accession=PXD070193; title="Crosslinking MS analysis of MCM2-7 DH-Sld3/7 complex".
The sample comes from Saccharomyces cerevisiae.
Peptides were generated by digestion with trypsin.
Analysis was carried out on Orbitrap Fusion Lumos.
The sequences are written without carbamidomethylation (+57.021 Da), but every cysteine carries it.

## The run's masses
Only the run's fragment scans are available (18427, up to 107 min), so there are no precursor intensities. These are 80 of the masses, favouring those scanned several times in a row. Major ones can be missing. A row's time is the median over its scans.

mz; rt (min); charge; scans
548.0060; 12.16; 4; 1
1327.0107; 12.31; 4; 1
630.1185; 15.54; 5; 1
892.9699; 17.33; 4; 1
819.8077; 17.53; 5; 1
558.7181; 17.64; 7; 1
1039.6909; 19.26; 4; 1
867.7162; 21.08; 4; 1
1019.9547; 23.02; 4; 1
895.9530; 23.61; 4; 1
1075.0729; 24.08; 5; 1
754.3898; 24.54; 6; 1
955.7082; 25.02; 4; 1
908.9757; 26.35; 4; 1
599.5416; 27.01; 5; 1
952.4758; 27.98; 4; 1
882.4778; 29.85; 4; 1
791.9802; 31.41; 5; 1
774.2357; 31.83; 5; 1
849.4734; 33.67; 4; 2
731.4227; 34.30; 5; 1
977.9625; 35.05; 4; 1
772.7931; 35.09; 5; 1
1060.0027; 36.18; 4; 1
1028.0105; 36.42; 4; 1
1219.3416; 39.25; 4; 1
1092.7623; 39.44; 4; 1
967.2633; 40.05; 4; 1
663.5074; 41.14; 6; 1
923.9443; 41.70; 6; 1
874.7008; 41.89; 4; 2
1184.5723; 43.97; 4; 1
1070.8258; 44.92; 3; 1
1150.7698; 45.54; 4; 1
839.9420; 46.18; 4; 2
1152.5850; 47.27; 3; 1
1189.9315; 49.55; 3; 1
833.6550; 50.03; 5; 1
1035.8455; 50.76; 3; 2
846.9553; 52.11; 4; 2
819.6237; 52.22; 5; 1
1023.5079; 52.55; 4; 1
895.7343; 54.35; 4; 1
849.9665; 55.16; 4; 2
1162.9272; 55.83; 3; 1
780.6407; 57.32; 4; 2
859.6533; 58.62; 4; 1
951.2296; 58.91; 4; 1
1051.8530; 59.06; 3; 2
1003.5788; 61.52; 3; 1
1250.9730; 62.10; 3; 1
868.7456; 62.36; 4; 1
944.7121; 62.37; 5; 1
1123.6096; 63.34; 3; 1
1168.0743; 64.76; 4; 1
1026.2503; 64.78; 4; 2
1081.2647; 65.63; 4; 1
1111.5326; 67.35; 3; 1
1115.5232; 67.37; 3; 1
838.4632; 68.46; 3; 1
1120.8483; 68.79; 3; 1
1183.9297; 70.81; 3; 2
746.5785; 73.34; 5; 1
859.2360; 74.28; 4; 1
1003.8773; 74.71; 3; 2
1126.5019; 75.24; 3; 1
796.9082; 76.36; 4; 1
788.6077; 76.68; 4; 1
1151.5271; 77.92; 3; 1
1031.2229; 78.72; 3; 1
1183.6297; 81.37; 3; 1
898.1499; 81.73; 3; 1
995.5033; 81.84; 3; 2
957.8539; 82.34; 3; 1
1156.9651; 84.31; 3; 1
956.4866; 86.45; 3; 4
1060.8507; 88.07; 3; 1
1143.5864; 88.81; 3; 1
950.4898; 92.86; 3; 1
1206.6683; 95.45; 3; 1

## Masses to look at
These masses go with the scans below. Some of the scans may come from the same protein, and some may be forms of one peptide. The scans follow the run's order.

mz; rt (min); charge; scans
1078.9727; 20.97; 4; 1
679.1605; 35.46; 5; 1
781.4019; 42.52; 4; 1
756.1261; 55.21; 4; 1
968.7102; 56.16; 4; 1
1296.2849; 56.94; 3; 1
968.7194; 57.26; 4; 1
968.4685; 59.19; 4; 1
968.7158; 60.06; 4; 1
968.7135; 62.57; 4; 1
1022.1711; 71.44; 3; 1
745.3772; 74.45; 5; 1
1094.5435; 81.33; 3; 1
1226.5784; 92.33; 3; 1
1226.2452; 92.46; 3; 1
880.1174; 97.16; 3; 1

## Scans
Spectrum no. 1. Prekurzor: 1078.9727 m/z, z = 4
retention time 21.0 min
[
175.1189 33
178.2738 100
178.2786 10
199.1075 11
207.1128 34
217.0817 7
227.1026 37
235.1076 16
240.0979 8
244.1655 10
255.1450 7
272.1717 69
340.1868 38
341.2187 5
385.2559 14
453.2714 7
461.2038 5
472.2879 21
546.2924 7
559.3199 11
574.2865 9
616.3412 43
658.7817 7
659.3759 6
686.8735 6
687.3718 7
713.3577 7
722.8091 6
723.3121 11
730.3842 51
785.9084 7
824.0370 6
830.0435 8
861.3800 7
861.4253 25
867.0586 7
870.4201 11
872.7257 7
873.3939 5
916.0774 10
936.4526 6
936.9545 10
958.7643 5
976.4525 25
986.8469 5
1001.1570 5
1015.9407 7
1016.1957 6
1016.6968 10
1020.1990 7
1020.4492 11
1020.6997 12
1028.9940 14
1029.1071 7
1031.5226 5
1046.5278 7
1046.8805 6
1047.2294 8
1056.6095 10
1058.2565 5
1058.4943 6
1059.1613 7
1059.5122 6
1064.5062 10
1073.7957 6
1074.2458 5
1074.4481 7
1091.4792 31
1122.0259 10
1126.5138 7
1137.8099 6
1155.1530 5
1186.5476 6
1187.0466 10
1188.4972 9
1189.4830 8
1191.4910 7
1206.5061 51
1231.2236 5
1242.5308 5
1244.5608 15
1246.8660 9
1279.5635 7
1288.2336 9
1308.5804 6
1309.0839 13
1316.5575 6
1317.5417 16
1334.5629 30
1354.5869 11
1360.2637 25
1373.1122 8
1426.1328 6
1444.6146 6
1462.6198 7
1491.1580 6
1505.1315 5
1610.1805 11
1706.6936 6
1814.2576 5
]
Shortlist:
1. YAPELLNTSDSLKRSEGDEGQADEDEQQDDDMNGSSLPR picked at isotope +1 (confidence 0.75)
2. YAPELLN[Deamidated]TSDSLKRSEGDEGQADEDEQQDDDMNGSSLPR (confidence 0.10)
3. something unlisted (confidence 0.15)
From: DNA replication licensing factor MCM6 (MCM6, P53091)
Explained peaks for the first candidate: 175.1189 (y1 +R); 272.1717 (y2 +P); 385.2559 (y3 +L); 472.2879 (y4 +S); 559.3199 (y5 +S); 616.3412 (y6 +G); 730.3842 (y7 +N); 861.4253 (y8 +M); 976.4525 (y9 +D); 1091.4792 (y10 +D); 1206.5061 (y11 +D); 1334.5629 (y12 +Q); 1462.6198 (y13 +Q); 1706.6936 (y15 +DE); 1246.8660 (y34^3); 1020.1990 (y37^4 +PEL); 235.1076 (b2 +YA); 461.2038 (b4 +PE); 574.2865 (b5 +L); 687.3718 (b6 +L); 255.1450 (y2-NH3); 713.3577 (y7-NH3); 1188.4972 (y11-H2O); 1189.4830 (y11-NH3); 1316.5575 (y12-H2O); 1317.5417 (y12-NH3); 658.7817 (y12-H2O^2); 1444.6146 (y13-H2O); 722.8091 (y13-H2O^2); 785.9084 (b14-H2O^2); 207.1128 (a2); 546.2924 (a5); 659.3759 (a6); 199.1075 (int. PE-CO); 217.0817 (int. SE); 227.1026 (int. PE); 340.1868 (int. PEL); 341.2187 (int. LLN); 453.2714 (int. PELL); 723.3121 (y13-H2O^2 iso1); 1020.4492 (y37^4 iso1); 1020.6997 (y37^4 iso2)

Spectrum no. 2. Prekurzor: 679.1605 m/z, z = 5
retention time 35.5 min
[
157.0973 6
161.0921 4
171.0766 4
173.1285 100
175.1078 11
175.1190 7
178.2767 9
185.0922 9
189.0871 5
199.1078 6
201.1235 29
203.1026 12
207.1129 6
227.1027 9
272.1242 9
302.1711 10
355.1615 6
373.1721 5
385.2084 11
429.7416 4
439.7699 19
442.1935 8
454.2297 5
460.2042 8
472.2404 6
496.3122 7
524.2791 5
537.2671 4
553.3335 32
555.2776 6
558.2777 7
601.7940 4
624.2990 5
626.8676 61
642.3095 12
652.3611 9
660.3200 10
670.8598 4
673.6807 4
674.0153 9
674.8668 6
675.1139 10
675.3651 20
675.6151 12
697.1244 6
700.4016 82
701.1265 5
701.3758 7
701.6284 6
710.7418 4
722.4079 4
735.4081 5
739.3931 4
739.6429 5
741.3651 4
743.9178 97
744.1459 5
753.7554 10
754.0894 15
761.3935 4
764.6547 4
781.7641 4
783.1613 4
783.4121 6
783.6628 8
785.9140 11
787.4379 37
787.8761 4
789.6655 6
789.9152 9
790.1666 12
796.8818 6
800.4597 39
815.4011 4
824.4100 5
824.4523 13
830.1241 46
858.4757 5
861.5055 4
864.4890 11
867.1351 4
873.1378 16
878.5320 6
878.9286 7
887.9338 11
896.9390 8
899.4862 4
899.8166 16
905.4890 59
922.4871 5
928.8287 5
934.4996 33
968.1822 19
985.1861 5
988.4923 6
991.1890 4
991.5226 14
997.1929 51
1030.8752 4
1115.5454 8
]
Shortlist:
1. SITTSTSPEQTERVFQISFFNLPTVHRIR (confidence 0.99)
From: DNA replication licensing factor MCM6 (MCM6, P53091)
Explained peaks: 175.1190 (y1 +R); 878.5320 (y7); 439.7699 (y7^2); 496.3122 (y8^2 +L); 553.3335 (y9^2 +N); 626.8676 (y10^2 +F); 700.4016 (y11^2 +F); 743.9178 (y12^2 +S); 800.4597 (y13^2 +I); 864.4890 (y14^2 +Q); 710.7418 (y17^3 +RVF); 753.7554 (y18^3 +E); 787.4379 (y19^3 +T); 830.1241 (y20^3 +Q); 873.1378 (y21^3 +E); 905.4890 (y22^3 +P); 934.4996 (y23^3 +S); 968.1822 (y24^3 +T); 997.1929 (y25^3 +S); 1030.8752 (y26^3 +T); 201.1235 (b2 +SI); 302.1711 (b3 +T); 896.9390 (b16^2); 861.5055 (y7-NH3); 735.4081 (y12-NH3^2); 385.2084 (b4-H2O); 472.2404 (b5-H2O); 660.3200 (b7-H2O); 887.9338 (b16-H2O^2); 988.4923 (b18-NH3^2); 173.1285 (a2); 157.0973 (int. SP-CO); 161.0921 (int. TS-CO); 171.0766 (int. TS-H2O); 175.1078 (int. TT-CO); 185.0922 (int. SP); 189.0871 (int. TS); 199.1078 (int. PT); 203.1026 (int. TT); 227.1027 (int. PE); 355.1615 (int. PEQ); 373.1721 (int. STSP); 442.1935 (int. SPEQ); 754.0894 (y18^3 iso1)

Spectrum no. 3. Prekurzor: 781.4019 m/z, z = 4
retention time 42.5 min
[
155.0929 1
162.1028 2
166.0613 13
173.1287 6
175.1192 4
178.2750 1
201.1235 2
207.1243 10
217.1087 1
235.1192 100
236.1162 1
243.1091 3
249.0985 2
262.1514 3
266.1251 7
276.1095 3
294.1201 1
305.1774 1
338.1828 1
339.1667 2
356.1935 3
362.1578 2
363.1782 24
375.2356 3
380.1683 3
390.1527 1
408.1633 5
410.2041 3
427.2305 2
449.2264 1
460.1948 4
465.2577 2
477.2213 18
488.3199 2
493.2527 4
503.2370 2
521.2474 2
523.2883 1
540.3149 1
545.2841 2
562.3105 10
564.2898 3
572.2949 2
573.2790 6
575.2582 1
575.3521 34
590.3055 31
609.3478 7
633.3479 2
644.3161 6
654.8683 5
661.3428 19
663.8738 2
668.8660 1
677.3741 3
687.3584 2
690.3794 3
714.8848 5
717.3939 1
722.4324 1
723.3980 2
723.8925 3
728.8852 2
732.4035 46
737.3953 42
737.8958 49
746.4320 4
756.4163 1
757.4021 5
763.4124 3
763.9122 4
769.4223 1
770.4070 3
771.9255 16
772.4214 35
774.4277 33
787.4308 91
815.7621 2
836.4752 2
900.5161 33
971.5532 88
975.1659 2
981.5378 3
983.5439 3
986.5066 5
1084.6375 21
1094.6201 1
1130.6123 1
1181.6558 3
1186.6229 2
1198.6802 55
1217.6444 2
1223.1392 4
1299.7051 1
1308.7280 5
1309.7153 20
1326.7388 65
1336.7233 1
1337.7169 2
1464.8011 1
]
Compared with scan 2, this peptide measures about 269.19 Da lighter. Shared peaks include that scan's b2 and y1. Moved by the same mass, divided by the ion's charge: that scan's y7 to 609.3478 (y5 here), y7^2 to 305.1774 (y5^2 here), y22^3 to 815.7621 (y20^3 here).
Shortlist:
1. SITTSTSPEQTERVFQISFFNLPTVHR (confidence 0.90)
From: DNA replication licensing factor MCM6 (MCM6, P53091)
Explained peaks: 175.1192 (y1 +R); 609.3478 (y5); 305.1774 (y5^2); 722.4324 (y6 +L); 836.4752 (y7 +N); 983.5439 (y8 +F); 1130.6123 (y9 +F); 1217.6444 (y10 +S); 1223.1392 (y20^2); 815.7621 (y20^3); 201.1235 (b2 +SI); 173.1287 (a2)

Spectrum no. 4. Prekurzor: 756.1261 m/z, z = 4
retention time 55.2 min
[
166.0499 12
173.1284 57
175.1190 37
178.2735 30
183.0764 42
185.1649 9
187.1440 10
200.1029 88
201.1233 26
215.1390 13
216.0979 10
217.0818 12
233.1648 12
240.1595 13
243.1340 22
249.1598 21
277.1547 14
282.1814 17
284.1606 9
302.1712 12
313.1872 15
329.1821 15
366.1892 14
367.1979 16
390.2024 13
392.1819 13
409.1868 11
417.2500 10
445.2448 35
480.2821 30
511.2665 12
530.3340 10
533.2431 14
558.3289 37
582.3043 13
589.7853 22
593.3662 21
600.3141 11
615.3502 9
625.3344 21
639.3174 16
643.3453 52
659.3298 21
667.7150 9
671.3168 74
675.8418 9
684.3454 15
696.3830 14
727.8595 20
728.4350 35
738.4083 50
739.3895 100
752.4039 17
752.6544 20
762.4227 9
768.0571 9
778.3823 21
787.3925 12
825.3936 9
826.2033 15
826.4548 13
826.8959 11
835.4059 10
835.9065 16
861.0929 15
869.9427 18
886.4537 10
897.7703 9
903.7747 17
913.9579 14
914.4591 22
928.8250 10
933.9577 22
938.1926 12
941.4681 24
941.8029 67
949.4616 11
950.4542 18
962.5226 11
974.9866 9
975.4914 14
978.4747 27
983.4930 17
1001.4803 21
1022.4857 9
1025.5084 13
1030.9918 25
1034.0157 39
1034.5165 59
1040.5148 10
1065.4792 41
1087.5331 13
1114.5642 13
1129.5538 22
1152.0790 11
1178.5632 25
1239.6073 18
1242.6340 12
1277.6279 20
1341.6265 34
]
Shortlist:
1. AQIEFMKIYDLNTIYIDYQHLSM[Oxidation]R (confidence 0.99)
From: DNA replication licensing factor MCM6 (MCM6, P53091)
Explained peaks: 175.1190 (y1 +R); 409.1868 (y3 +SM[Oxidation]); 659.3298 (y5 +HL); 787.3925 (y6 +Q); 950.4542 (y7 +Y); 1065.4792 (y8 +D); 533.2431 (y8^2); 1178.5632 (y9 +I); 589.7853 (y9^2); 1341.6265 (y10 +Y); 671.3168 (y10^2); 727.8595 (y11^2 +I); 778.3823 (y12^2 +T); 835.4059 (y13^2 +N); 949.4616 (y15^2 +DL); 1030.9918 (y16^2 +Y); 1087.5331 (y17^2 +I); 768.0571 (y18^3 +K); 903.7747 (y21^3 +EFM); 941.4681 (y22^3 +I); 200.1029 (b2 +AQ); 313.1872 (b3 +I); 1239.6073 (b10); 886.4537 (y7-CH4SO); 1001.4803 (y8-CH4SO); 1114.5642 (y9-CH4SO); 1277.6279 (y10-CH4SO); 639.3174 (y10-CH4SO^2); 826.8959 (y13-NH3^2); 1022.4857 (y16-NH3^2); 183.0764 (b2-NH3); 913.9579 (b15-NH3^2); 329.1821 (int. LNT); 390.2024 (int. IEF); 392.1819 (int. IYD); 835.9065 (y13^2 iso1); 914.4591 (b15-NH3^2 iso1); 941.8029 (y22^3 iso1)

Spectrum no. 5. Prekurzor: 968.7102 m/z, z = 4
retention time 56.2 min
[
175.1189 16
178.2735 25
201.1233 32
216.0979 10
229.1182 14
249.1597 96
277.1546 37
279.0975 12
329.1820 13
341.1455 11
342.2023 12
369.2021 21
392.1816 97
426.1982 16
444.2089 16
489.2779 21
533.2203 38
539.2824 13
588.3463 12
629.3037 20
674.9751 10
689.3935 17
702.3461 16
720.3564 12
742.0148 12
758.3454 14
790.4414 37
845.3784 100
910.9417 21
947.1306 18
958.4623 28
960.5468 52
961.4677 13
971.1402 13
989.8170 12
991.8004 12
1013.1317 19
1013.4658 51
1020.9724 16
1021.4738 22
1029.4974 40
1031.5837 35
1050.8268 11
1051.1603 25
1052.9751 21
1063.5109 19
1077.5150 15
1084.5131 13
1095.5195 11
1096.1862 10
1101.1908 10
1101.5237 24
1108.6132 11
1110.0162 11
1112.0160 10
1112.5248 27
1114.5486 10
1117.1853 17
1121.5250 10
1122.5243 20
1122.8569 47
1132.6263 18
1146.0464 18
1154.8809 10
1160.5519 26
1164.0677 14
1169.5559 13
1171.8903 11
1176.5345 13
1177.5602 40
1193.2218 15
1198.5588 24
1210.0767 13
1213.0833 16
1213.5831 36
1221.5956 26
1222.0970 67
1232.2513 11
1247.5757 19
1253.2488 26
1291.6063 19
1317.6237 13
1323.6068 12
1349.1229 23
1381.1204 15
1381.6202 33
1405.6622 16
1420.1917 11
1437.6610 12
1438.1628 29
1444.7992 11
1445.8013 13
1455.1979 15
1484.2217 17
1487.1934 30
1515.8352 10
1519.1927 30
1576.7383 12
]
Shortlist:
1. IYDLNTIYIDYQHLSMREN[Deamidated]GALAM[Oxidation]AISEQYYR (confidence 0.70)
2. IYDLNTIYIDYQ[Deamidated]HLSMRENGALAM[Oxidation]AISEQYYR (confidence 0.10)
3. IYDLNTIYIDYQHLSMRENGALAM[Oxidation]AISEQYYR picked at isotope +1 (confidence 0.10)
From: DNA replication licensing factor MCM6 (MCM6, P53091)
Explained peaks for the first candidate: 175.1189 (y1 +R); 629.3037 (y4 +QYY); 758.3454 (y5 +E); 845.3784 (y6 +S); 958.4623 (y7 +I); 1029.4974 (y8 +A); 1176.5345 (y9 +M[Oxidation]); 1247.5757 (y10 +A); 1576.7383 (y26^2); 277.1546 (b2 +IY); 392.1816 (b3 +D); 720.3564 (b6 +LNT); 1101.5237 (y19-H2O^2); 702.3461 (b6-H2O); 249.1597 (a2); 329.1820 (int. LNT); 444.2089 (int. DLNT)

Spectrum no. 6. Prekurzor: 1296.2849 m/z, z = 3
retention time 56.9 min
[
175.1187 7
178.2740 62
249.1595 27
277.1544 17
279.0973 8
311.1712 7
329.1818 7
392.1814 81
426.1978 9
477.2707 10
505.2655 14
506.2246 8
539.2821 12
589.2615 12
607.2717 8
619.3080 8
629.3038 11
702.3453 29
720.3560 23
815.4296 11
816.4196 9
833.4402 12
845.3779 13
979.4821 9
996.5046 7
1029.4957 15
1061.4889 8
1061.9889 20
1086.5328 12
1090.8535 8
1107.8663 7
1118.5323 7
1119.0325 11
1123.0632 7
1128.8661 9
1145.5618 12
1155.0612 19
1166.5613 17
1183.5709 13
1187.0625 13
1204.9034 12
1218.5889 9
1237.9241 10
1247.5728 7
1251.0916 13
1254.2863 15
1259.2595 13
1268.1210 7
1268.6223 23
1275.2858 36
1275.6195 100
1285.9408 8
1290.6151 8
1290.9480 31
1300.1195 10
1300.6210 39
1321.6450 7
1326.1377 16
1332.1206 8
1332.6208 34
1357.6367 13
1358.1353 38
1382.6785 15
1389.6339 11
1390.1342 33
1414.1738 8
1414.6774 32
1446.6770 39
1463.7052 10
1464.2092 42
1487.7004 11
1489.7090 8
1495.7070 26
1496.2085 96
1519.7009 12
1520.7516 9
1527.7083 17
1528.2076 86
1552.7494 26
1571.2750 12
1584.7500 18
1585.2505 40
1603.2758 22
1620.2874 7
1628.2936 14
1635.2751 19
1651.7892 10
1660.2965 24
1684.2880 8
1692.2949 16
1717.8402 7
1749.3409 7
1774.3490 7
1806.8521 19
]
Shortlist:
1. IYDLNTIYIDYQHLSM[Oxidation]RENGALAM[Oxidation]AISEQYYR (confidence 0.90)
From: DNA replication licensing factor MCM6 (MCM6, P53091)
Explained peaks: 175.1187 (y1 +R); 629.3038 (y4 +QYY); 845.3779 (y6 +SE); 1029.4957 (y8 +AI); 1247.5728 (y10 +AM[Oxidation]); 1061.4889 (y18^2); 1332.1206 (y22^2); 1389.6339 (y23^2 +D); 1527.7083 (y25^2 +YI); 277.1544 (b2 +IY); 392.1814 (b3 +D); 505.2655 (b4 +L); 619.3080 (b5 +N); 720.3560 (b6 +T); 833.4402 (b7 +I); 996.5046 (b8 +Y); 1183.5709 (y10-CH4SO); 1414.6774 (y12-NH3); 1584.7500 (y14-H2O); 1300.1195 (y22-CH4SO^2); 1357.6367 (y23-CH4SO^2); 1495.7070 (y25-CH4SO^2); 702.3453 (b6-H2O); 815.4296 (b7-H2O); 816.4196 (b7-NH3); 979.4821 (b8-NH3); 249.1595 (a2); 477.2707 (a4); 1290.6151 (prec-NH3^3); 311.1712 (int. LNT-H2O); 329.1818 (int. LNT); 506.2246 (int. YDLN); 1061.9889 (y18^2 iso1); 1290.9480 (prec-NH3^3 iso1); 1358.1353 (y23-CH4SO^2 iso1); 1390.1342 (y23^2 iso1)

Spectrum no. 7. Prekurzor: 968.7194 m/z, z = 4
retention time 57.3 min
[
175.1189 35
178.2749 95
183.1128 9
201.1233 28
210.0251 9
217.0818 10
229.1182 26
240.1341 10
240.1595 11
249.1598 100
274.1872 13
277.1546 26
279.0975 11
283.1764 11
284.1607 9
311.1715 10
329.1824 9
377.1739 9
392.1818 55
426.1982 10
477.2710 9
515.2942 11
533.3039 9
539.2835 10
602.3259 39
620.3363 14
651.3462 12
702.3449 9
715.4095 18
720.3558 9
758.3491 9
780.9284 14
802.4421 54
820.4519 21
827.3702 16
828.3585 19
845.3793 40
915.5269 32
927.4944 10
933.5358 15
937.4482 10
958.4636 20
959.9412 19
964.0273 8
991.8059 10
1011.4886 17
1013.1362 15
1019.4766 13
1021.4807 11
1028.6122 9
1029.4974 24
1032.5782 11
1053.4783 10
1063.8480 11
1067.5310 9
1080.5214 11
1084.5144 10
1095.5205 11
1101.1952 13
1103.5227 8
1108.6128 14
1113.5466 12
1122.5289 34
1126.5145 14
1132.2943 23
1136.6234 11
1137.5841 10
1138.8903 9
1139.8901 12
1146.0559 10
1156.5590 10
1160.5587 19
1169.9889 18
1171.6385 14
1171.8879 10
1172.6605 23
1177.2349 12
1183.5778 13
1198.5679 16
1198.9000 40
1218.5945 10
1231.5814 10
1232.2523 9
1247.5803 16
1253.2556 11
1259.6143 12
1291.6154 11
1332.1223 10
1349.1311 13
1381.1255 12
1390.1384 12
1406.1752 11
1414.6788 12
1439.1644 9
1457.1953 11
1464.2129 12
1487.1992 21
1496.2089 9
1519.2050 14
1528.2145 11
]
Shortlist:
1. IYDLNTIYIDYQHLSM[Oxidation]RENGALAMAISEQYYR picked at isotope +1 (confidence 0.60)
2. IYDLNTIYIDYQHLSMRENGALAM[Oxidation]AISEQYYR picked at isotope +1 (confidence 0.30)
From: DNA replication licensing factor MCM6 (MCM6, P53091)
Explained peaks for the first candidate: 175.1189 (y1 +R); 758.3491 (y5); 845.3793 (y6 +S); 958.4636 (y7 +I); 1029.4974 (y8 +A); 1160.5587 (y9 +M); 1231.5814 (y10 +A); 1053.4783 (y18^2); 1198.9000 (y30^3); 1253.2556 (y31^3 +Y); 277.1546 (b2 +IY); 392.1818 (b3 +D); 720.3558 (b6 +LNT); 1457.1953 (b25^2); 827.3702 (y6-H2O); 828.3585 (y6-NH3); 1011.4886 (y8-H2O); 702.3449 (b6-H2O); 249.1598 (a2); 311.1715 (int. LNT-H2O); 329.1824 (int. LNT)

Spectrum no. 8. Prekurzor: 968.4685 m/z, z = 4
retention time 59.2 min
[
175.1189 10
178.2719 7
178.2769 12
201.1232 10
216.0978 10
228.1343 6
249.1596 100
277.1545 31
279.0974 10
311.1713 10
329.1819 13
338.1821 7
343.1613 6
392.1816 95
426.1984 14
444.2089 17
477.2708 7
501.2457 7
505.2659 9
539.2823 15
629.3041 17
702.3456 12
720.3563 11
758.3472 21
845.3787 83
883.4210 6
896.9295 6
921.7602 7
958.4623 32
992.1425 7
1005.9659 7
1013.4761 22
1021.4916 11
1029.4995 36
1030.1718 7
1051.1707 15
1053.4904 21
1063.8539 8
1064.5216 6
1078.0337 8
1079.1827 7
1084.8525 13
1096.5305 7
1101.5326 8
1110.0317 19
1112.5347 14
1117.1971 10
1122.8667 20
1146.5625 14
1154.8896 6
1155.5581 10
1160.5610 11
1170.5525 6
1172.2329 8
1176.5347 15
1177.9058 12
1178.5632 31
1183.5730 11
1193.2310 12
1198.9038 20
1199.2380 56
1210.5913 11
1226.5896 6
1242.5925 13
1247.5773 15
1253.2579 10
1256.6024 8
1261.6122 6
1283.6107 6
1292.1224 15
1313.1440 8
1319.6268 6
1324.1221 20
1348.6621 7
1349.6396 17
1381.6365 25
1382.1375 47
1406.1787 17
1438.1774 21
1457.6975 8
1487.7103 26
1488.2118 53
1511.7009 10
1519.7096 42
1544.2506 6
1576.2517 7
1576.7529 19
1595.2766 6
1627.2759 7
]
Against scan 6, this peptide measures about 15.99 Da lighter. Shared peaks include scan 6's b3, b4, b6, y1, y4, y6, y8 and y10. Moved by the same mass, divided by the ion's charge: scan 6's y18^2 to 1053.4904, y22^2 to 1324.1221, y23^2 to 1381.6365, y25^2 to 1519.7096.
Shortlist:
1. IYDLNTIYIDYQHLSMRENGALAM[Oxidation]AISEQYYR (confidence 0.99)
From: DNA replication licensing factor MCM6 (MCM6, P53091)
Explained peaks: 175.1189 (y1 +R); 338.1821 (y2 +Y); 501.2457 (y3 +Y); 629.3041 (y4 +Q); 758.3472 (y5 +E); 845.3787 (y6 +S); 958.4623 (y7 +I); 1029.4995 (y8 +A); 1176.5347 (y9 +M[Oxidation]); 1247.5773 (y10 +A); 1053.4904 (y18^2); 1110.0317 (y19^2 +L); 1178.5632 (y20^2 +H); 1242.5925 (y21^2 +Q); 1324.1221 (y22^2 +Y); 1381.6365 (y23^2 +D); 1438.1774 (y24^2 +I); 1519.7096 (y25^2 +Y); 1013.4761 (y25^3); 1576.2517 (y26^2 +I); 1051.1707 (y26^3); 1084.8525 (y27^3 +T); 1122.8667 (y28^3 +N); 1160.5610 (y29^3 +L); 1198.9038 (y30^3 +D); 1253.2579 (y31^3 +Y); 277.1545 (b2 +IY); 392.1816 (b3 +D); 505.2659 (b4 +L); 720.3563 (b6 +NT); 1112.5347 (y9-CH4SO); 1183.5730 (y10-CH4SO); 1021.4916 (y18-CH4SO^2); 1078.0337 (y19-CH4SO^2); 1146.5625 (y20-CH4SO^2); 1210.5913 (y21-CH4SO^2); 1292.1224 (y22-CH4SO^2); 1349.6396 (y23-CH4SO^2); 1406.1787 (y24-CH4SO^2); 1487.7103 (y25-CH4SO^2); 1544.2506 (y26-CH4SO^2); 702.3456 (b6-H2O); 249.1596 (a2); 477.2708 (a4); 201.1232 (int. LS); 216.0978 (int. NT); 228.1343 (int. LN); 279.0974 (int. YD); 311.1713 (int. LNT-H2O); 329.1819 (int. LNT); 343.1613 (int. DLN); 444.2089 (int. DLNT); 1199.2380 (y30^3 iso1); 1382.1375 (y23^2 iso1); 1488.2118 (y25-CH4SO^2 iso1); 1576.7529 (y26^2 iso1)

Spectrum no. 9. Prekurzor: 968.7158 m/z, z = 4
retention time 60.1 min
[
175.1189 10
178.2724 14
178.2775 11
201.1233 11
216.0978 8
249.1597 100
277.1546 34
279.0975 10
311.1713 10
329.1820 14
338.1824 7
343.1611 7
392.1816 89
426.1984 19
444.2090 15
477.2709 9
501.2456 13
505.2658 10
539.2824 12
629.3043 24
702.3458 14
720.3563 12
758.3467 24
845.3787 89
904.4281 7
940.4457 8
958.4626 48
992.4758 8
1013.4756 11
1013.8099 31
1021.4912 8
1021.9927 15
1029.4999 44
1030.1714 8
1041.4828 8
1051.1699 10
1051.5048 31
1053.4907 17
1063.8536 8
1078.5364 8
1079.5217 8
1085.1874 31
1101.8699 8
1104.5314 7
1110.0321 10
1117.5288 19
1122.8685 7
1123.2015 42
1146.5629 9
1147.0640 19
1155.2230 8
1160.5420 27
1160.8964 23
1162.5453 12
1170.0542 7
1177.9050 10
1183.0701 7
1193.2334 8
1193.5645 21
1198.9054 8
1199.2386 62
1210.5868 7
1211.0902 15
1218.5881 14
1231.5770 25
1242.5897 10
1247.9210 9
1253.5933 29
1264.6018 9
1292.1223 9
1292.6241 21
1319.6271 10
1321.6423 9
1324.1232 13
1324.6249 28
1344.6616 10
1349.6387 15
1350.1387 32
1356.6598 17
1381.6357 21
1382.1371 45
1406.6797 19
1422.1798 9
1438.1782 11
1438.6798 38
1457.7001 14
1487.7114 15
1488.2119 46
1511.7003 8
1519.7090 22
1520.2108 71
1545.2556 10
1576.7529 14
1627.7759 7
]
Shortlist:
1. IYDLNTIYIDYQ[Deamidated]HLSM[Oxidation]RENGALAMAISEQYYR (confidence 0.45)
2. something unlisted (confidence 0.55)
From: DNA replication licensing factor MCM6 (MCM6, P53091), if the peptide is right
Explained peaks: 175.1189 (y1 +R); 338.1824 (y2 +Y); 501.2456 (y3 +Y); 629.3043 (y4 +Q); 758.3467 (y5 +E); 845.3787 (y6 +S); 958.4626 (y7 +I); 1029.4999 (y8 +A); 1160.5420 (y9 +M); 1231.5770 (y10 +A); 1344.6616 (y11 +L); 1053.4907 (y18^2); 1110.0321 (y19^2 +L); 1324.6249 (y22^2 +YQ[Deamidated]H); 1382.1371 (y23^2 +D); 1438.6798 (y24^2 +I); 1520.2108 (y25^2 +Y); 1013.8099 (y25^3); 1576.7529 (y26^2 +I); 1051.5048 (y26^3); 1085.1874 (y27^3 +T); 1123.2015 (y28^3 +N); 1160.8964 (y29^3 +L); 1199.2386 (y30^3 +D); 1253.5933 (y31^3 +Y); 277.1546 (b2 +IY); 392.1816 (b3 +D); 505.2658 (b4 +L); 720.3563 (b6 +NT); 1264.6018 (b21^2); 1356.6598 (b23^2 +LA); 1422.1798 (b24^2 +M); 1457.7001 (b25^2 +A); 940.4457 (y7-H2O); 1021.4912 (y18-CH4SO^2); 1170.0542 (y20-NH3^2); 1292.6241 (y22-CH4SO^2); 1350.1387 (y23-CH4SO^2); 1406.6797 (y24-CH4SO^2); 1488.2119 (y25-CH4SO^2); 1511.7003 (y25-NH3^2); 702.3458 (b6-H2O); 249.1597 (a2); 477.2709 (a4); 201.1233 (int. LS); 216.0978 (int. NT); 279.0975 (int. YD); 311.1713 (int. LNT-H2O); 329.1820 (int. LNT); 343.1611 (int. DLN); 444.2090 (int. DLNT); 1021.9927 (y18-CH4SO^2 iso1)

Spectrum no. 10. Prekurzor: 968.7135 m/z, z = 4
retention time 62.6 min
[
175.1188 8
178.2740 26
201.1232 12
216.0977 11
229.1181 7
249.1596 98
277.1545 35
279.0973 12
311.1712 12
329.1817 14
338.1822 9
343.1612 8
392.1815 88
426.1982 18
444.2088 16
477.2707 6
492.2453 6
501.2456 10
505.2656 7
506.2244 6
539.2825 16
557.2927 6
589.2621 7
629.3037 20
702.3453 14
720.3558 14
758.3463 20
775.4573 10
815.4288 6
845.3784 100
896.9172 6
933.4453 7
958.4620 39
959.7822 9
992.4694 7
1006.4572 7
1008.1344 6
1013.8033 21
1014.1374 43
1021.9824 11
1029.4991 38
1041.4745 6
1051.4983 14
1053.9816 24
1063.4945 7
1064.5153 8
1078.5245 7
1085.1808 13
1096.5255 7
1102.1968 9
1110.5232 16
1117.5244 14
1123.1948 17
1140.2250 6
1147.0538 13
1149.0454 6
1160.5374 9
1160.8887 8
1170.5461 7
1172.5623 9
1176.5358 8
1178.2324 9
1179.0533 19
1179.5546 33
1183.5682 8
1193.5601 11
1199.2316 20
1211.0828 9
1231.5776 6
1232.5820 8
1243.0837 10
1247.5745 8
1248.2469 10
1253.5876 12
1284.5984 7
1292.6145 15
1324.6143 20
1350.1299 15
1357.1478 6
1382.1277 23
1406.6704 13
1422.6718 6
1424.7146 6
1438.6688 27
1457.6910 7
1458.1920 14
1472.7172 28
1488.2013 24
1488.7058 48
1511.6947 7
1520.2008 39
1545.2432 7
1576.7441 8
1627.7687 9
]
Against scan 8, the neutral mass is about 0.98 Da heavier. Shared peaks include scan 8's y1, y2, y3, y4, y5, y6, y7 and y8. Shifted by that mass, divided by the ion's charge: that scan's y18^2 to 1053.9816, y19^2 to 1110.5232, y20^2 to 1179.0533, y21^2 to 1243.0837, y22^2 to 1324.6143.
Shortlist:
1. IYDLNTIYIDYQHLSM[Oxidation]REN[Deamidated]GALAMAISEQYYR (confidence 0.85)
2. IYDLNTIYIDYQHLSMREN[Deamidated]GALAM[Oxidation]AISEQYYR (confidence 0.10)
From: DNA replication licensing factor MCM6 (MCM6, P53091)
Explained peaks for the first candidate: 175.1188 (y1 +R); 338.1822 (y2 +Y); 501.2456 (y3 +Y); 629.3037 (y4 +Q); 758.3463 (y5 +E); 845.3784 (y6 +S); 958.4620 (y7 +I); 1029.4991 (y8 +A); 1160.5374 (y9 +M); 1231.5776 (y10 +A); 1472.7172 (y13 +GAL); 1053.9816 (y18^2); 1110.5232 (y19^2 +L); 1179.0533 (y20^2 +H); 1243.0837 (y21^2 +Q); 1324.6143 (y22^2 +Y); 1382.1277 (y23^2 +D); 1438.6688 (y24^2 +I); 1520.2008 (y25^2 +Y); 1013.8033 (y25^3); 1576.7441 (y26^2 +I); 1051.4983 (y26^3); 1085.1808 (y27^3 +T); 1123.1948 (y28^3 +N); 1160.8887 (y29^3 +L); 1199.2316 (y30^3 +D); 1253.5876 (y31^3 +Y); 277.1545 (b2 +IY); 392.1815 (b3 +D); 505.2656 (b4 +L); 720.3558 (b6 +NT); 1078.5245 (b17^2); 1457.6910 (b25^2); 1021.9824 (y18-CH4SO^2); 1147.0538 (y20-CH4SO^2); 1170.5461 (y20-NH3^2); 1211.0828 (y21-CH4SO^2); 1292.6145 (y22-CH4SO^2); 1350.1299 (y23-CH4SO^2); 1406.6704 (y24-CH4SO^2); 1488.2013 (y25-CH4SO^2); 1511.6947 (y25-NH3^2); 702.3453 (b6-H2O); 815.4288 (b7-H2O); 249.1596 (a2); 477.2707 (a4); 201.1232 (int. LS); 216.0977 (int. NT); 229.1181 (int. DL); 279.0973 (int. YD); 311.1712 (int. LNT-H2O); 329.1817 (int. LNT); 343.1612 (int. DLN); 444.2088 (int. DLNT); 492.2453 (int. NTIY); 506.2244 (int. YDLN); 1014.1374 (y25^3 iso1); 1179.5546 (y20^2 iso1); 1232.5820 (y10 iso1); 1458.1920 (b25^2 iso1); 1488.7058 (y25-CH4SO^2 iso1)

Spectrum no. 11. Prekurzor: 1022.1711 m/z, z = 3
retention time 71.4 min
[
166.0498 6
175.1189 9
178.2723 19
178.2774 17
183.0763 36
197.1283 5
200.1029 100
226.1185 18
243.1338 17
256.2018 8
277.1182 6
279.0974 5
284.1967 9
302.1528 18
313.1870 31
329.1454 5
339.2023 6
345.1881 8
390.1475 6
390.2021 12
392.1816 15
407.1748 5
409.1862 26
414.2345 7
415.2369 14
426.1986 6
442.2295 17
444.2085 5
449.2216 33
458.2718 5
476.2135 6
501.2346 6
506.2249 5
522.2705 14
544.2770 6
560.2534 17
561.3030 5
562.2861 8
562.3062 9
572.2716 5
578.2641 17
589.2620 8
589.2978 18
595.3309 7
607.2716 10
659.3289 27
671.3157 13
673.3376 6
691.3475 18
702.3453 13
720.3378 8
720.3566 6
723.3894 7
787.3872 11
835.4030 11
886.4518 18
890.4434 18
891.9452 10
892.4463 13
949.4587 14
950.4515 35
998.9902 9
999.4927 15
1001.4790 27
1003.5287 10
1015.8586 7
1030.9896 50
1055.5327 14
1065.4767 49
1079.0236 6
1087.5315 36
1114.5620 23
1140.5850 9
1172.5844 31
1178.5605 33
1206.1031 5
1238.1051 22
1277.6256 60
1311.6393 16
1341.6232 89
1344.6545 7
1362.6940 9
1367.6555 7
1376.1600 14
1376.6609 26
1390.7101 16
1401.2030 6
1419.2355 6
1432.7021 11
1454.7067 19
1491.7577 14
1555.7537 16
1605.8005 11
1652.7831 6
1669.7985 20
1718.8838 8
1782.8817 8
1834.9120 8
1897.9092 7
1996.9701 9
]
Shortlist:
1. AQIEFMK[Acetyl]IYDLNTIYIDYQHLSM[Oxidation]R picked at isotope +1 (confidence 0.99)
From: DNA replication licensing factor MCM6 (MCM6, P53091)
Explained peaks: 175.1189 (y1 +R); 409.1862 (y3 +SM[Oxidation]); 522.2705 (y4 +L); 659.3289 (y5 +H); 787.3872 (y6 +Q); 950.4515 (y7 +Y); 1065.4767 (y8 +D); 1178.5605 (y9 +I); 1341.6232 (y10 +Y); 671.3157 (y10^2); 1454.7067 (y11 +I); 1555.7537 (y12 +T); 1669.7985 (y13 +N); 835.4030 (y13^2); 1782.8817 (y14 +L); 891.9452 (y14^2); 1897.9092 (y15 +D); 949.4587 (y15^2); 1030.9896 (y16^2 +Y); 1087.5315 (y17^2 +I); 1172.5844 (y18^2 +K[Acetyl]); 1238.1051 (y19^2 +M); 1311.6393 (y20^2 +F); 1376.1600 (y21^2 +E); 1432.7021 (y22^2 +I); 200.1029 (b2 +AQ); 313.1870 (b3 +I); 442.2295 (b4 +E); 589.2978 (b5 +F); 720.3378 (b6 +M); 890.4434 (b7 +K[Acetyl]); 1003.5287 (b8 +I); 345.1881 (y3-CH4SO); 458.2718 (y4-CH4SO); 595.3309 (y5-CH4SO); 723.3894 (y6-CH4SO); 886.4518 (y7-CH4SO); 1001.4790 (y8-CH4SO); 1114.5620 (y9-CH4SO); 1277.6256 (y10-CH4SO); 1390.7101 (y11-CH4SO); 1491.7577 (y12-CH4SO); 1605.8005 (y13-CH4SO); 1652.7831 (y13-NH3); 1718.8838 (y14-CH4SO); 1996.9701 (y16-CH4SO); 998.9902 (y16-CH4SO^2); 1055.5327 (y17-CH4SO^2); 1079.0236 (y17-NH3^2); 1140.5850 (y18-CH4SO^2); 1206.1031 (y19-CH4SO^2); 1367.6555 (y21-NH3^2); 183.0763 (b2-NH3); 572.2716 (b5-NH3); 414.2345 (a4); 561.3030 (a5); 243.1338 (int. IE); 256.2018 (int. K[Acetyl]I-CO); 277.1182 (int. EF); 279.0974 (int. YD); 284.1967 (int. K[Acetyl]I); 302.1528 (int. MK[Acetyl]); 390.2021 (int. IEF); 392.1816 (int. IYD); 415.2369 (int. MK[Acetyl]I); 444.2085 (int. DLNT); 449.2216 (int. FMK[Acetyl]); 506.2249 (int. YDLN); 562.2861 (int. K[Acetyl]IYD); 562.3062 (int. FMK[Acetyl]I); 578.2641 (int. EFMK[Acetyl]); 892.4463 (y14^2 iso1); 999.4927 (y16-CH4SO^2 iso1); 1376.6609 (y21^2 iso1)

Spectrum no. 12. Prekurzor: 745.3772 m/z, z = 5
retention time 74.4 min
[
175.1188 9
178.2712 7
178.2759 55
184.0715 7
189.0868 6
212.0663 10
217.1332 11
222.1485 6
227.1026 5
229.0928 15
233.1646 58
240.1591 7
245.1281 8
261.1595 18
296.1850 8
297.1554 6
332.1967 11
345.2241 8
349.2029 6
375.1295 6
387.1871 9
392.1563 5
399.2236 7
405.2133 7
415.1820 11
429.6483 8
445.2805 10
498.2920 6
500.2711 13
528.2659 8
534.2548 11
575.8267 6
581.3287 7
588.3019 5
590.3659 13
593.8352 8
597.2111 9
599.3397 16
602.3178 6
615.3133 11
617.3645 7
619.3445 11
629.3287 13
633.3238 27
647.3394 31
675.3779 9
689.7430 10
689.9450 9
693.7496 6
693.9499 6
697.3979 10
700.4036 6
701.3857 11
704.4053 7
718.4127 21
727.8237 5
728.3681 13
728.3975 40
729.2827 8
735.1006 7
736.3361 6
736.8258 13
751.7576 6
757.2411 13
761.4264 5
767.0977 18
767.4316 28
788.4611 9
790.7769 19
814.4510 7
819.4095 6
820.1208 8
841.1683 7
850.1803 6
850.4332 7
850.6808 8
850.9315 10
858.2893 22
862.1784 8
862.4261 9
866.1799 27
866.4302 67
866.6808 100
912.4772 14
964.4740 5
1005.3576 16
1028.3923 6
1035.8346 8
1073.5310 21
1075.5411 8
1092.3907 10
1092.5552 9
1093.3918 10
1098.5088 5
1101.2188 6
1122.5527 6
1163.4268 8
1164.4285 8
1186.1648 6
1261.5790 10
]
Shortlist: no confident match

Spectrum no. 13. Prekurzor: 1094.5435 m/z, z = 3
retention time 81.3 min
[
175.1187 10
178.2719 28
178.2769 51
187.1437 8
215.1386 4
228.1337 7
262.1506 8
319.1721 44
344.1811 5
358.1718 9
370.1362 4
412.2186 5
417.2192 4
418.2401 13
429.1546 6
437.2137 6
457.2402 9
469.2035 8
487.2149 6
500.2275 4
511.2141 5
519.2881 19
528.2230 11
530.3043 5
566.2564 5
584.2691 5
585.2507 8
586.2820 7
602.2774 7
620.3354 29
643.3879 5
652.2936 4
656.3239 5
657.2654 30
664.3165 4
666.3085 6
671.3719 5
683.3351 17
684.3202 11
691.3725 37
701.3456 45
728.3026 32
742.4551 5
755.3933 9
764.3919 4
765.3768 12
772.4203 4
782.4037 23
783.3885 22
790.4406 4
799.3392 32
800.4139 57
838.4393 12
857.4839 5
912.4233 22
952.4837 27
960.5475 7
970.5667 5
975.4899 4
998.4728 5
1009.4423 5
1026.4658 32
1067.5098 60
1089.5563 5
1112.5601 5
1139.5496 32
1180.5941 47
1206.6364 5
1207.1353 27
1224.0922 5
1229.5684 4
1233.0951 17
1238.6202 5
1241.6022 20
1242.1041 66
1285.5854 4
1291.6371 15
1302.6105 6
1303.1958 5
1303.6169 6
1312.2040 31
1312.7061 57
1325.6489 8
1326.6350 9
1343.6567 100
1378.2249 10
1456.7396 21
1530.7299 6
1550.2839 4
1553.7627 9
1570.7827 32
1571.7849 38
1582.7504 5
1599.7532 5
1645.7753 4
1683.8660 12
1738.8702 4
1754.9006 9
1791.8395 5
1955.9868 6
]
Shortlist:
1. TLESGNVVPGGGCVEAALNIYLDNFATTVGSR (confidence 0.99)
From: T-complex protein 1 subunit alpha (TCP1, P12612)
Explained peaks: 175.1187 (y1 +R); 262.1506 (y2 +S); 319.1721 (y3 +G); 418.2401 (y4 +V); 519.2881 (y5 +T); 620.3354 (y6 +T); 691.3725 (y7 +A); 838.4393 (y8 +F); 952.4837 (y9 +N); 1067.5098 (y10 +D); 1180.5941 (y11 +L); 1343.6567 (y12 +Y); 1456.7396 (y13 +I); 1570.7827 (y14 +N); 1683.8660 (y15 +L); 1754.9006 (y16 +A); 1241.6022 (y24^2); 215.1386 (b2 +TL); 344.1811 (b3 +E); 602.2774 (b6 +SGN); 701.3456 (b7 +V); 800.4139 (b8 +V); 1325.6489 (y12-H2O); 1326.6350 (y12-NH3); 1553.7627 (y14-NH3); 1233.0951 (y24-NH3^2); 584.2691 (b6-H2O); 585.2507 (b6-NH3); 683.3351 (b7-H2O); 684.3202 (b7-NH3); 782.4037 (b8-H2O); 783.3885 (b8-NH3); 187.1437 (a2); 772.4203 (a8); 228.1337 (int. LN); 358.1718 (int. SGNV); 429.1546 (int. PGGGC); 528.2230 (int. PGGGCV); 1571.7849 (y14 iso1)

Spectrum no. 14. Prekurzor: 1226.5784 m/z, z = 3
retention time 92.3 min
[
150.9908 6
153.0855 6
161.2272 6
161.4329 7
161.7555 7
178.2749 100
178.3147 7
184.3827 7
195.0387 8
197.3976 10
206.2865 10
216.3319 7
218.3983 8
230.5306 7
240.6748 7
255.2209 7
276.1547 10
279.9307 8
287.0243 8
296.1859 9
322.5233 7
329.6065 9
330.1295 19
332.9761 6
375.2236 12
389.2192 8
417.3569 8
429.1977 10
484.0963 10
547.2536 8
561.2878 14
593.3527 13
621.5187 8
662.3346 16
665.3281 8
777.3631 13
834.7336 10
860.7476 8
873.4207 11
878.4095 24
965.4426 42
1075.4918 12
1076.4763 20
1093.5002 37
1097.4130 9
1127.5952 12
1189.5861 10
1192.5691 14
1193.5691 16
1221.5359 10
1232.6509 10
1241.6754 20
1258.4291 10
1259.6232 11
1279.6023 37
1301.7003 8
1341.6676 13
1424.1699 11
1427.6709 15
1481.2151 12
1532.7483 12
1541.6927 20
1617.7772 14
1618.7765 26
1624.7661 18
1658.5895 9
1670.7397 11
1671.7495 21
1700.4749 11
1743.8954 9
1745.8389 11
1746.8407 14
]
Shortlist:
1. VDDVTGEK[Acetyl]VREAFEQFLEDFSVQSTDTGEVEK picked at isotope +2 (confidence 0.95)
From: DNA replication licensing factor MCM6 (MCM6, P53091)
Explained peaks: 276.1547 (y2 +EK); 375.2236 (y3 +V); 561.2878 (y5 +GE); 662.3346 (y6 +T); 777.3631 (y7 +D); 878.4095 (y8 +T); 965.4426 (y9 +S); 1093.5002 (y10 +Q); 547.2536 (y10^2); 1192.5691 (y11 +V); 1279.6023 (y12 +S); 1541.6927 (y14 +DF); 1670.7397 (y15 +E); 330.1295 (b3 +VDD); 429.1977 (b4 +V); 1341.6676 (b12); 1617.7772 (b14 +FE); 1745.8389 (b15 +Q); 873.4207 (b15^2); 1075.4918 (y10-H2O); 1076.4763 (y10-NH3); 389.2192 (int. QFL); 1193.5691 (y11 iso1); 1618.7765 (b14 iso1); 1671.7495 (y15 iso1); 1746.8407 (b15 iso1)

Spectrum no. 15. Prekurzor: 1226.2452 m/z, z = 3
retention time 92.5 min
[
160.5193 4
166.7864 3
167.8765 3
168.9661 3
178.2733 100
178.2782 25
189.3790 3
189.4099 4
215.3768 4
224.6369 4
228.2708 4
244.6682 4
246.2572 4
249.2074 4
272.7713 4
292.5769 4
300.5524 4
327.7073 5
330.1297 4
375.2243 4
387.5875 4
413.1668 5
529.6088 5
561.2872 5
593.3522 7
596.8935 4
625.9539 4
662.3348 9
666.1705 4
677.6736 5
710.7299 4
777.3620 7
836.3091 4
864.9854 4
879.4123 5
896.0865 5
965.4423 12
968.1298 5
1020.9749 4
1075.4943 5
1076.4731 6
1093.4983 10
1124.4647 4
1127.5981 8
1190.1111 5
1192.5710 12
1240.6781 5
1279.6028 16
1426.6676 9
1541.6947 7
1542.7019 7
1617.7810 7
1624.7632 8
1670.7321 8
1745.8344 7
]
Shortlist:
1. VDDVTGEK[Acetyl]VREAFEQFLEDFSVQSTDTGEVEK picked at isotope +1 (confidence 0.90)
From: DNA replication licensing factor MCM6 (MCM6, P53091)
Explained peaks: 375.2243 (y3 +VEK); 561.2872 (y5 +GE); 662.3348 (y6 +T); 777.3620 (y7 +D); 965.4423 (y9 +ST); 1093.4983 (y10 +Q); 1192.5710 (y11 +V); 1279.6028 (y12 +S); 1426.6676 (y13 +F); 1541.6947 (y14 +D); 1670.7321 (y15 +E); 330.1297 (b3 +VDD); 1617.7810 (b14); 1745.8344 (b15 +Q); 1075.4943 (y10-H2O); 1076.4731 (y10-NH3); 1020.9749 (y18-H2O^2); 1542.7019 (y14 iso1)

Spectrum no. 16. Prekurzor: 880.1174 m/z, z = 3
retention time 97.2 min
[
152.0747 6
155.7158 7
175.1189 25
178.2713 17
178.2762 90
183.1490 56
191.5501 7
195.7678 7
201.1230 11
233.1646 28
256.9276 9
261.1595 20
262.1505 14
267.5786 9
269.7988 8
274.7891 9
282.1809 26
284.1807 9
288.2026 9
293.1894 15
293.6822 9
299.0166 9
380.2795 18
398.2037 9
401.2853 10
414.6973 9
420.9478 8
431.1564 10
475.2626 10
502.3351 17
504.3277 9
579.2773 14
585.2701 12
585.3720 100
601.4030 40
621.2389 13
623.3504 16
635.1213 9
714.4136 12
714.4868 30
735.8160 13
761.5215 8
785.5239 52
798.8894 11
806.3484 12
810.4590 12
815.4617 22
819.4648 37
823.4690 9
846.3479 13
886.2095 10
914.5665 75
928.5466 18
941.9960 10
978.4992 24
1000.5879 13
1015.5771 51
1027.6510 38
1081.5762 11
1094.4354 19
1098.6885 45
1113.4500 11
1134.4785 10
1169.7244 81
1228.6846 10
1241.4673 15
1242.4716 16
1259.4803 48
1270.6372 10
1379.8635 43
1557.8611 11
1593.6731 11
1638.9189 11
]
Shortlist:
1. FLEEDTEM[Oxidation]TM[Oxidation]PIAAIEALVTLLR (confidence 0.99)
From: Translation initiation factor eIF2B subunit alpha (GCN3, P14741)
Explained peaks: 175.1189 (y1 +R); 288.2026 (y2 +L); 401.2853 (y3 +L); 502.3351 (y4 +T); 601.4030 (y5 +V); 714.4868 (y6 +L); 785.5239 (y7 +A); 914.5665 (y8 +E); 1027.6510 (y9 +I); 1098.6885 (y10 +A); 1169.7244 (y11 +A); 585.3720 (y11^2); 1379.8635 (y13 +PI); 261.1595 (b2 +FL); 1259.4803 (b10); 846.3479 (b7-H2O); 1094.4354 (b9-H2O); 1241.4673 (b10-H2O); 1593.6731 (b14-H2O); 233.1646 (a2); 201.1230 (int. VT); 282.1809 (int. PIA); 1242.4716 (b10-H2O iso1)

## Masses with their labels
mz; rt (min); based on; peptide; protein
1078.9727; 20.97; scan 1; YAPELLNTSDSLKRSEGDEGQADEDEQQDDDMNGSSLPR picked at isotope +1 (uncertain); MCM6
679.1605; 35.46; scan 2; SITTSTSPEQTERVFQISFFNLPTVHRIR; MCM6
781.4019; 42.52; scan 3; SITTSTSPEQTERVFQISFFNLPTVHR; MCM6
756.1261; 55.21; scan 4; AQIEFMKIYDLNTIYIDYQHLSM[Oxidation]R; MCM6
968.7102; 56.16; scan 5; IYDLNTIYIDYQHLSMREN[Deamidated]GALAM[Oxidation]AISEQYYR (uncertain); MCM6
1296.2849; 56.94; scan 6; IYDLNTIYIDYQHLSM[Oxidation]RENGALAM[Oxidation]AISEQYYR; MCM6
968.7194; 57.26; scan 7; IYDLNTIYIDYQHLSM[Oxidation]RENGALAMAISEQYYR picked at isotope +1 (site uncertain); MCM6
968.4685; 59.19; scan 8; IYDLNTIYIDYQHLSMRENGALAM[Oxidation]AISEQYYR; MCM6
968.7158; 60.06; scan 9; IYDLNTIYIDYQ[Deamidated]HLSM[Oxidation]RENGALAMAISEQYYR (only a guess); MCM6, if the peptide is right
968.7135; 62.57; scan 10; IYDLNTIYIDYQHLSM[Oxidation]REN[Deamidated]GALAMAISEQYYR (site uncertain); MCM6
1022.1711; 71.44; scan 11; AQIEFMK[Acetyl]IYDLNTIYIDYQHLSM[Oxidation]R picked at isotope +1; MCM6
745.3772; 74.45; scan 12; unassigned; -
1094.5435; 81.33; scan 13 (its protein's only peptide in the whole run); TLESGNVVPGGGCVEAALNIYLDNFATTVGSR; TCP1 (rests on one peptide)
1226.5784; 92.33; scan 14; VDDVTGEK[Acetyl]VREAFEQFLEDFSVQSTDTGEVEK picked at isotope +2; MCM6
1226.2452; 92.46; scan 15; VDDVTGEK[Acetyl]VREAFEQFLEDFSVQSTDTGEVEK picked at isotope +1; MCM6
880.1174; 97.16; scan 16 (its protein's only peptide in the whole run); FLEEDTEM[Oxidation]TM[Oxidation]PIAAIEALVTLLR; GCN3 (rests on one peptide)

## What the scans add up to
- Scans 1, 2, 3, 4, 5, 6, 7, 8, 10, 11, 14 and 15: 6 peptides of DNA replication licensing factor MCM6 (MCM6, P53091). These scans cover residues 103-134, 138-176, 192-230 and 249-277 of its 1017 residues. Scan 9 may belong here too.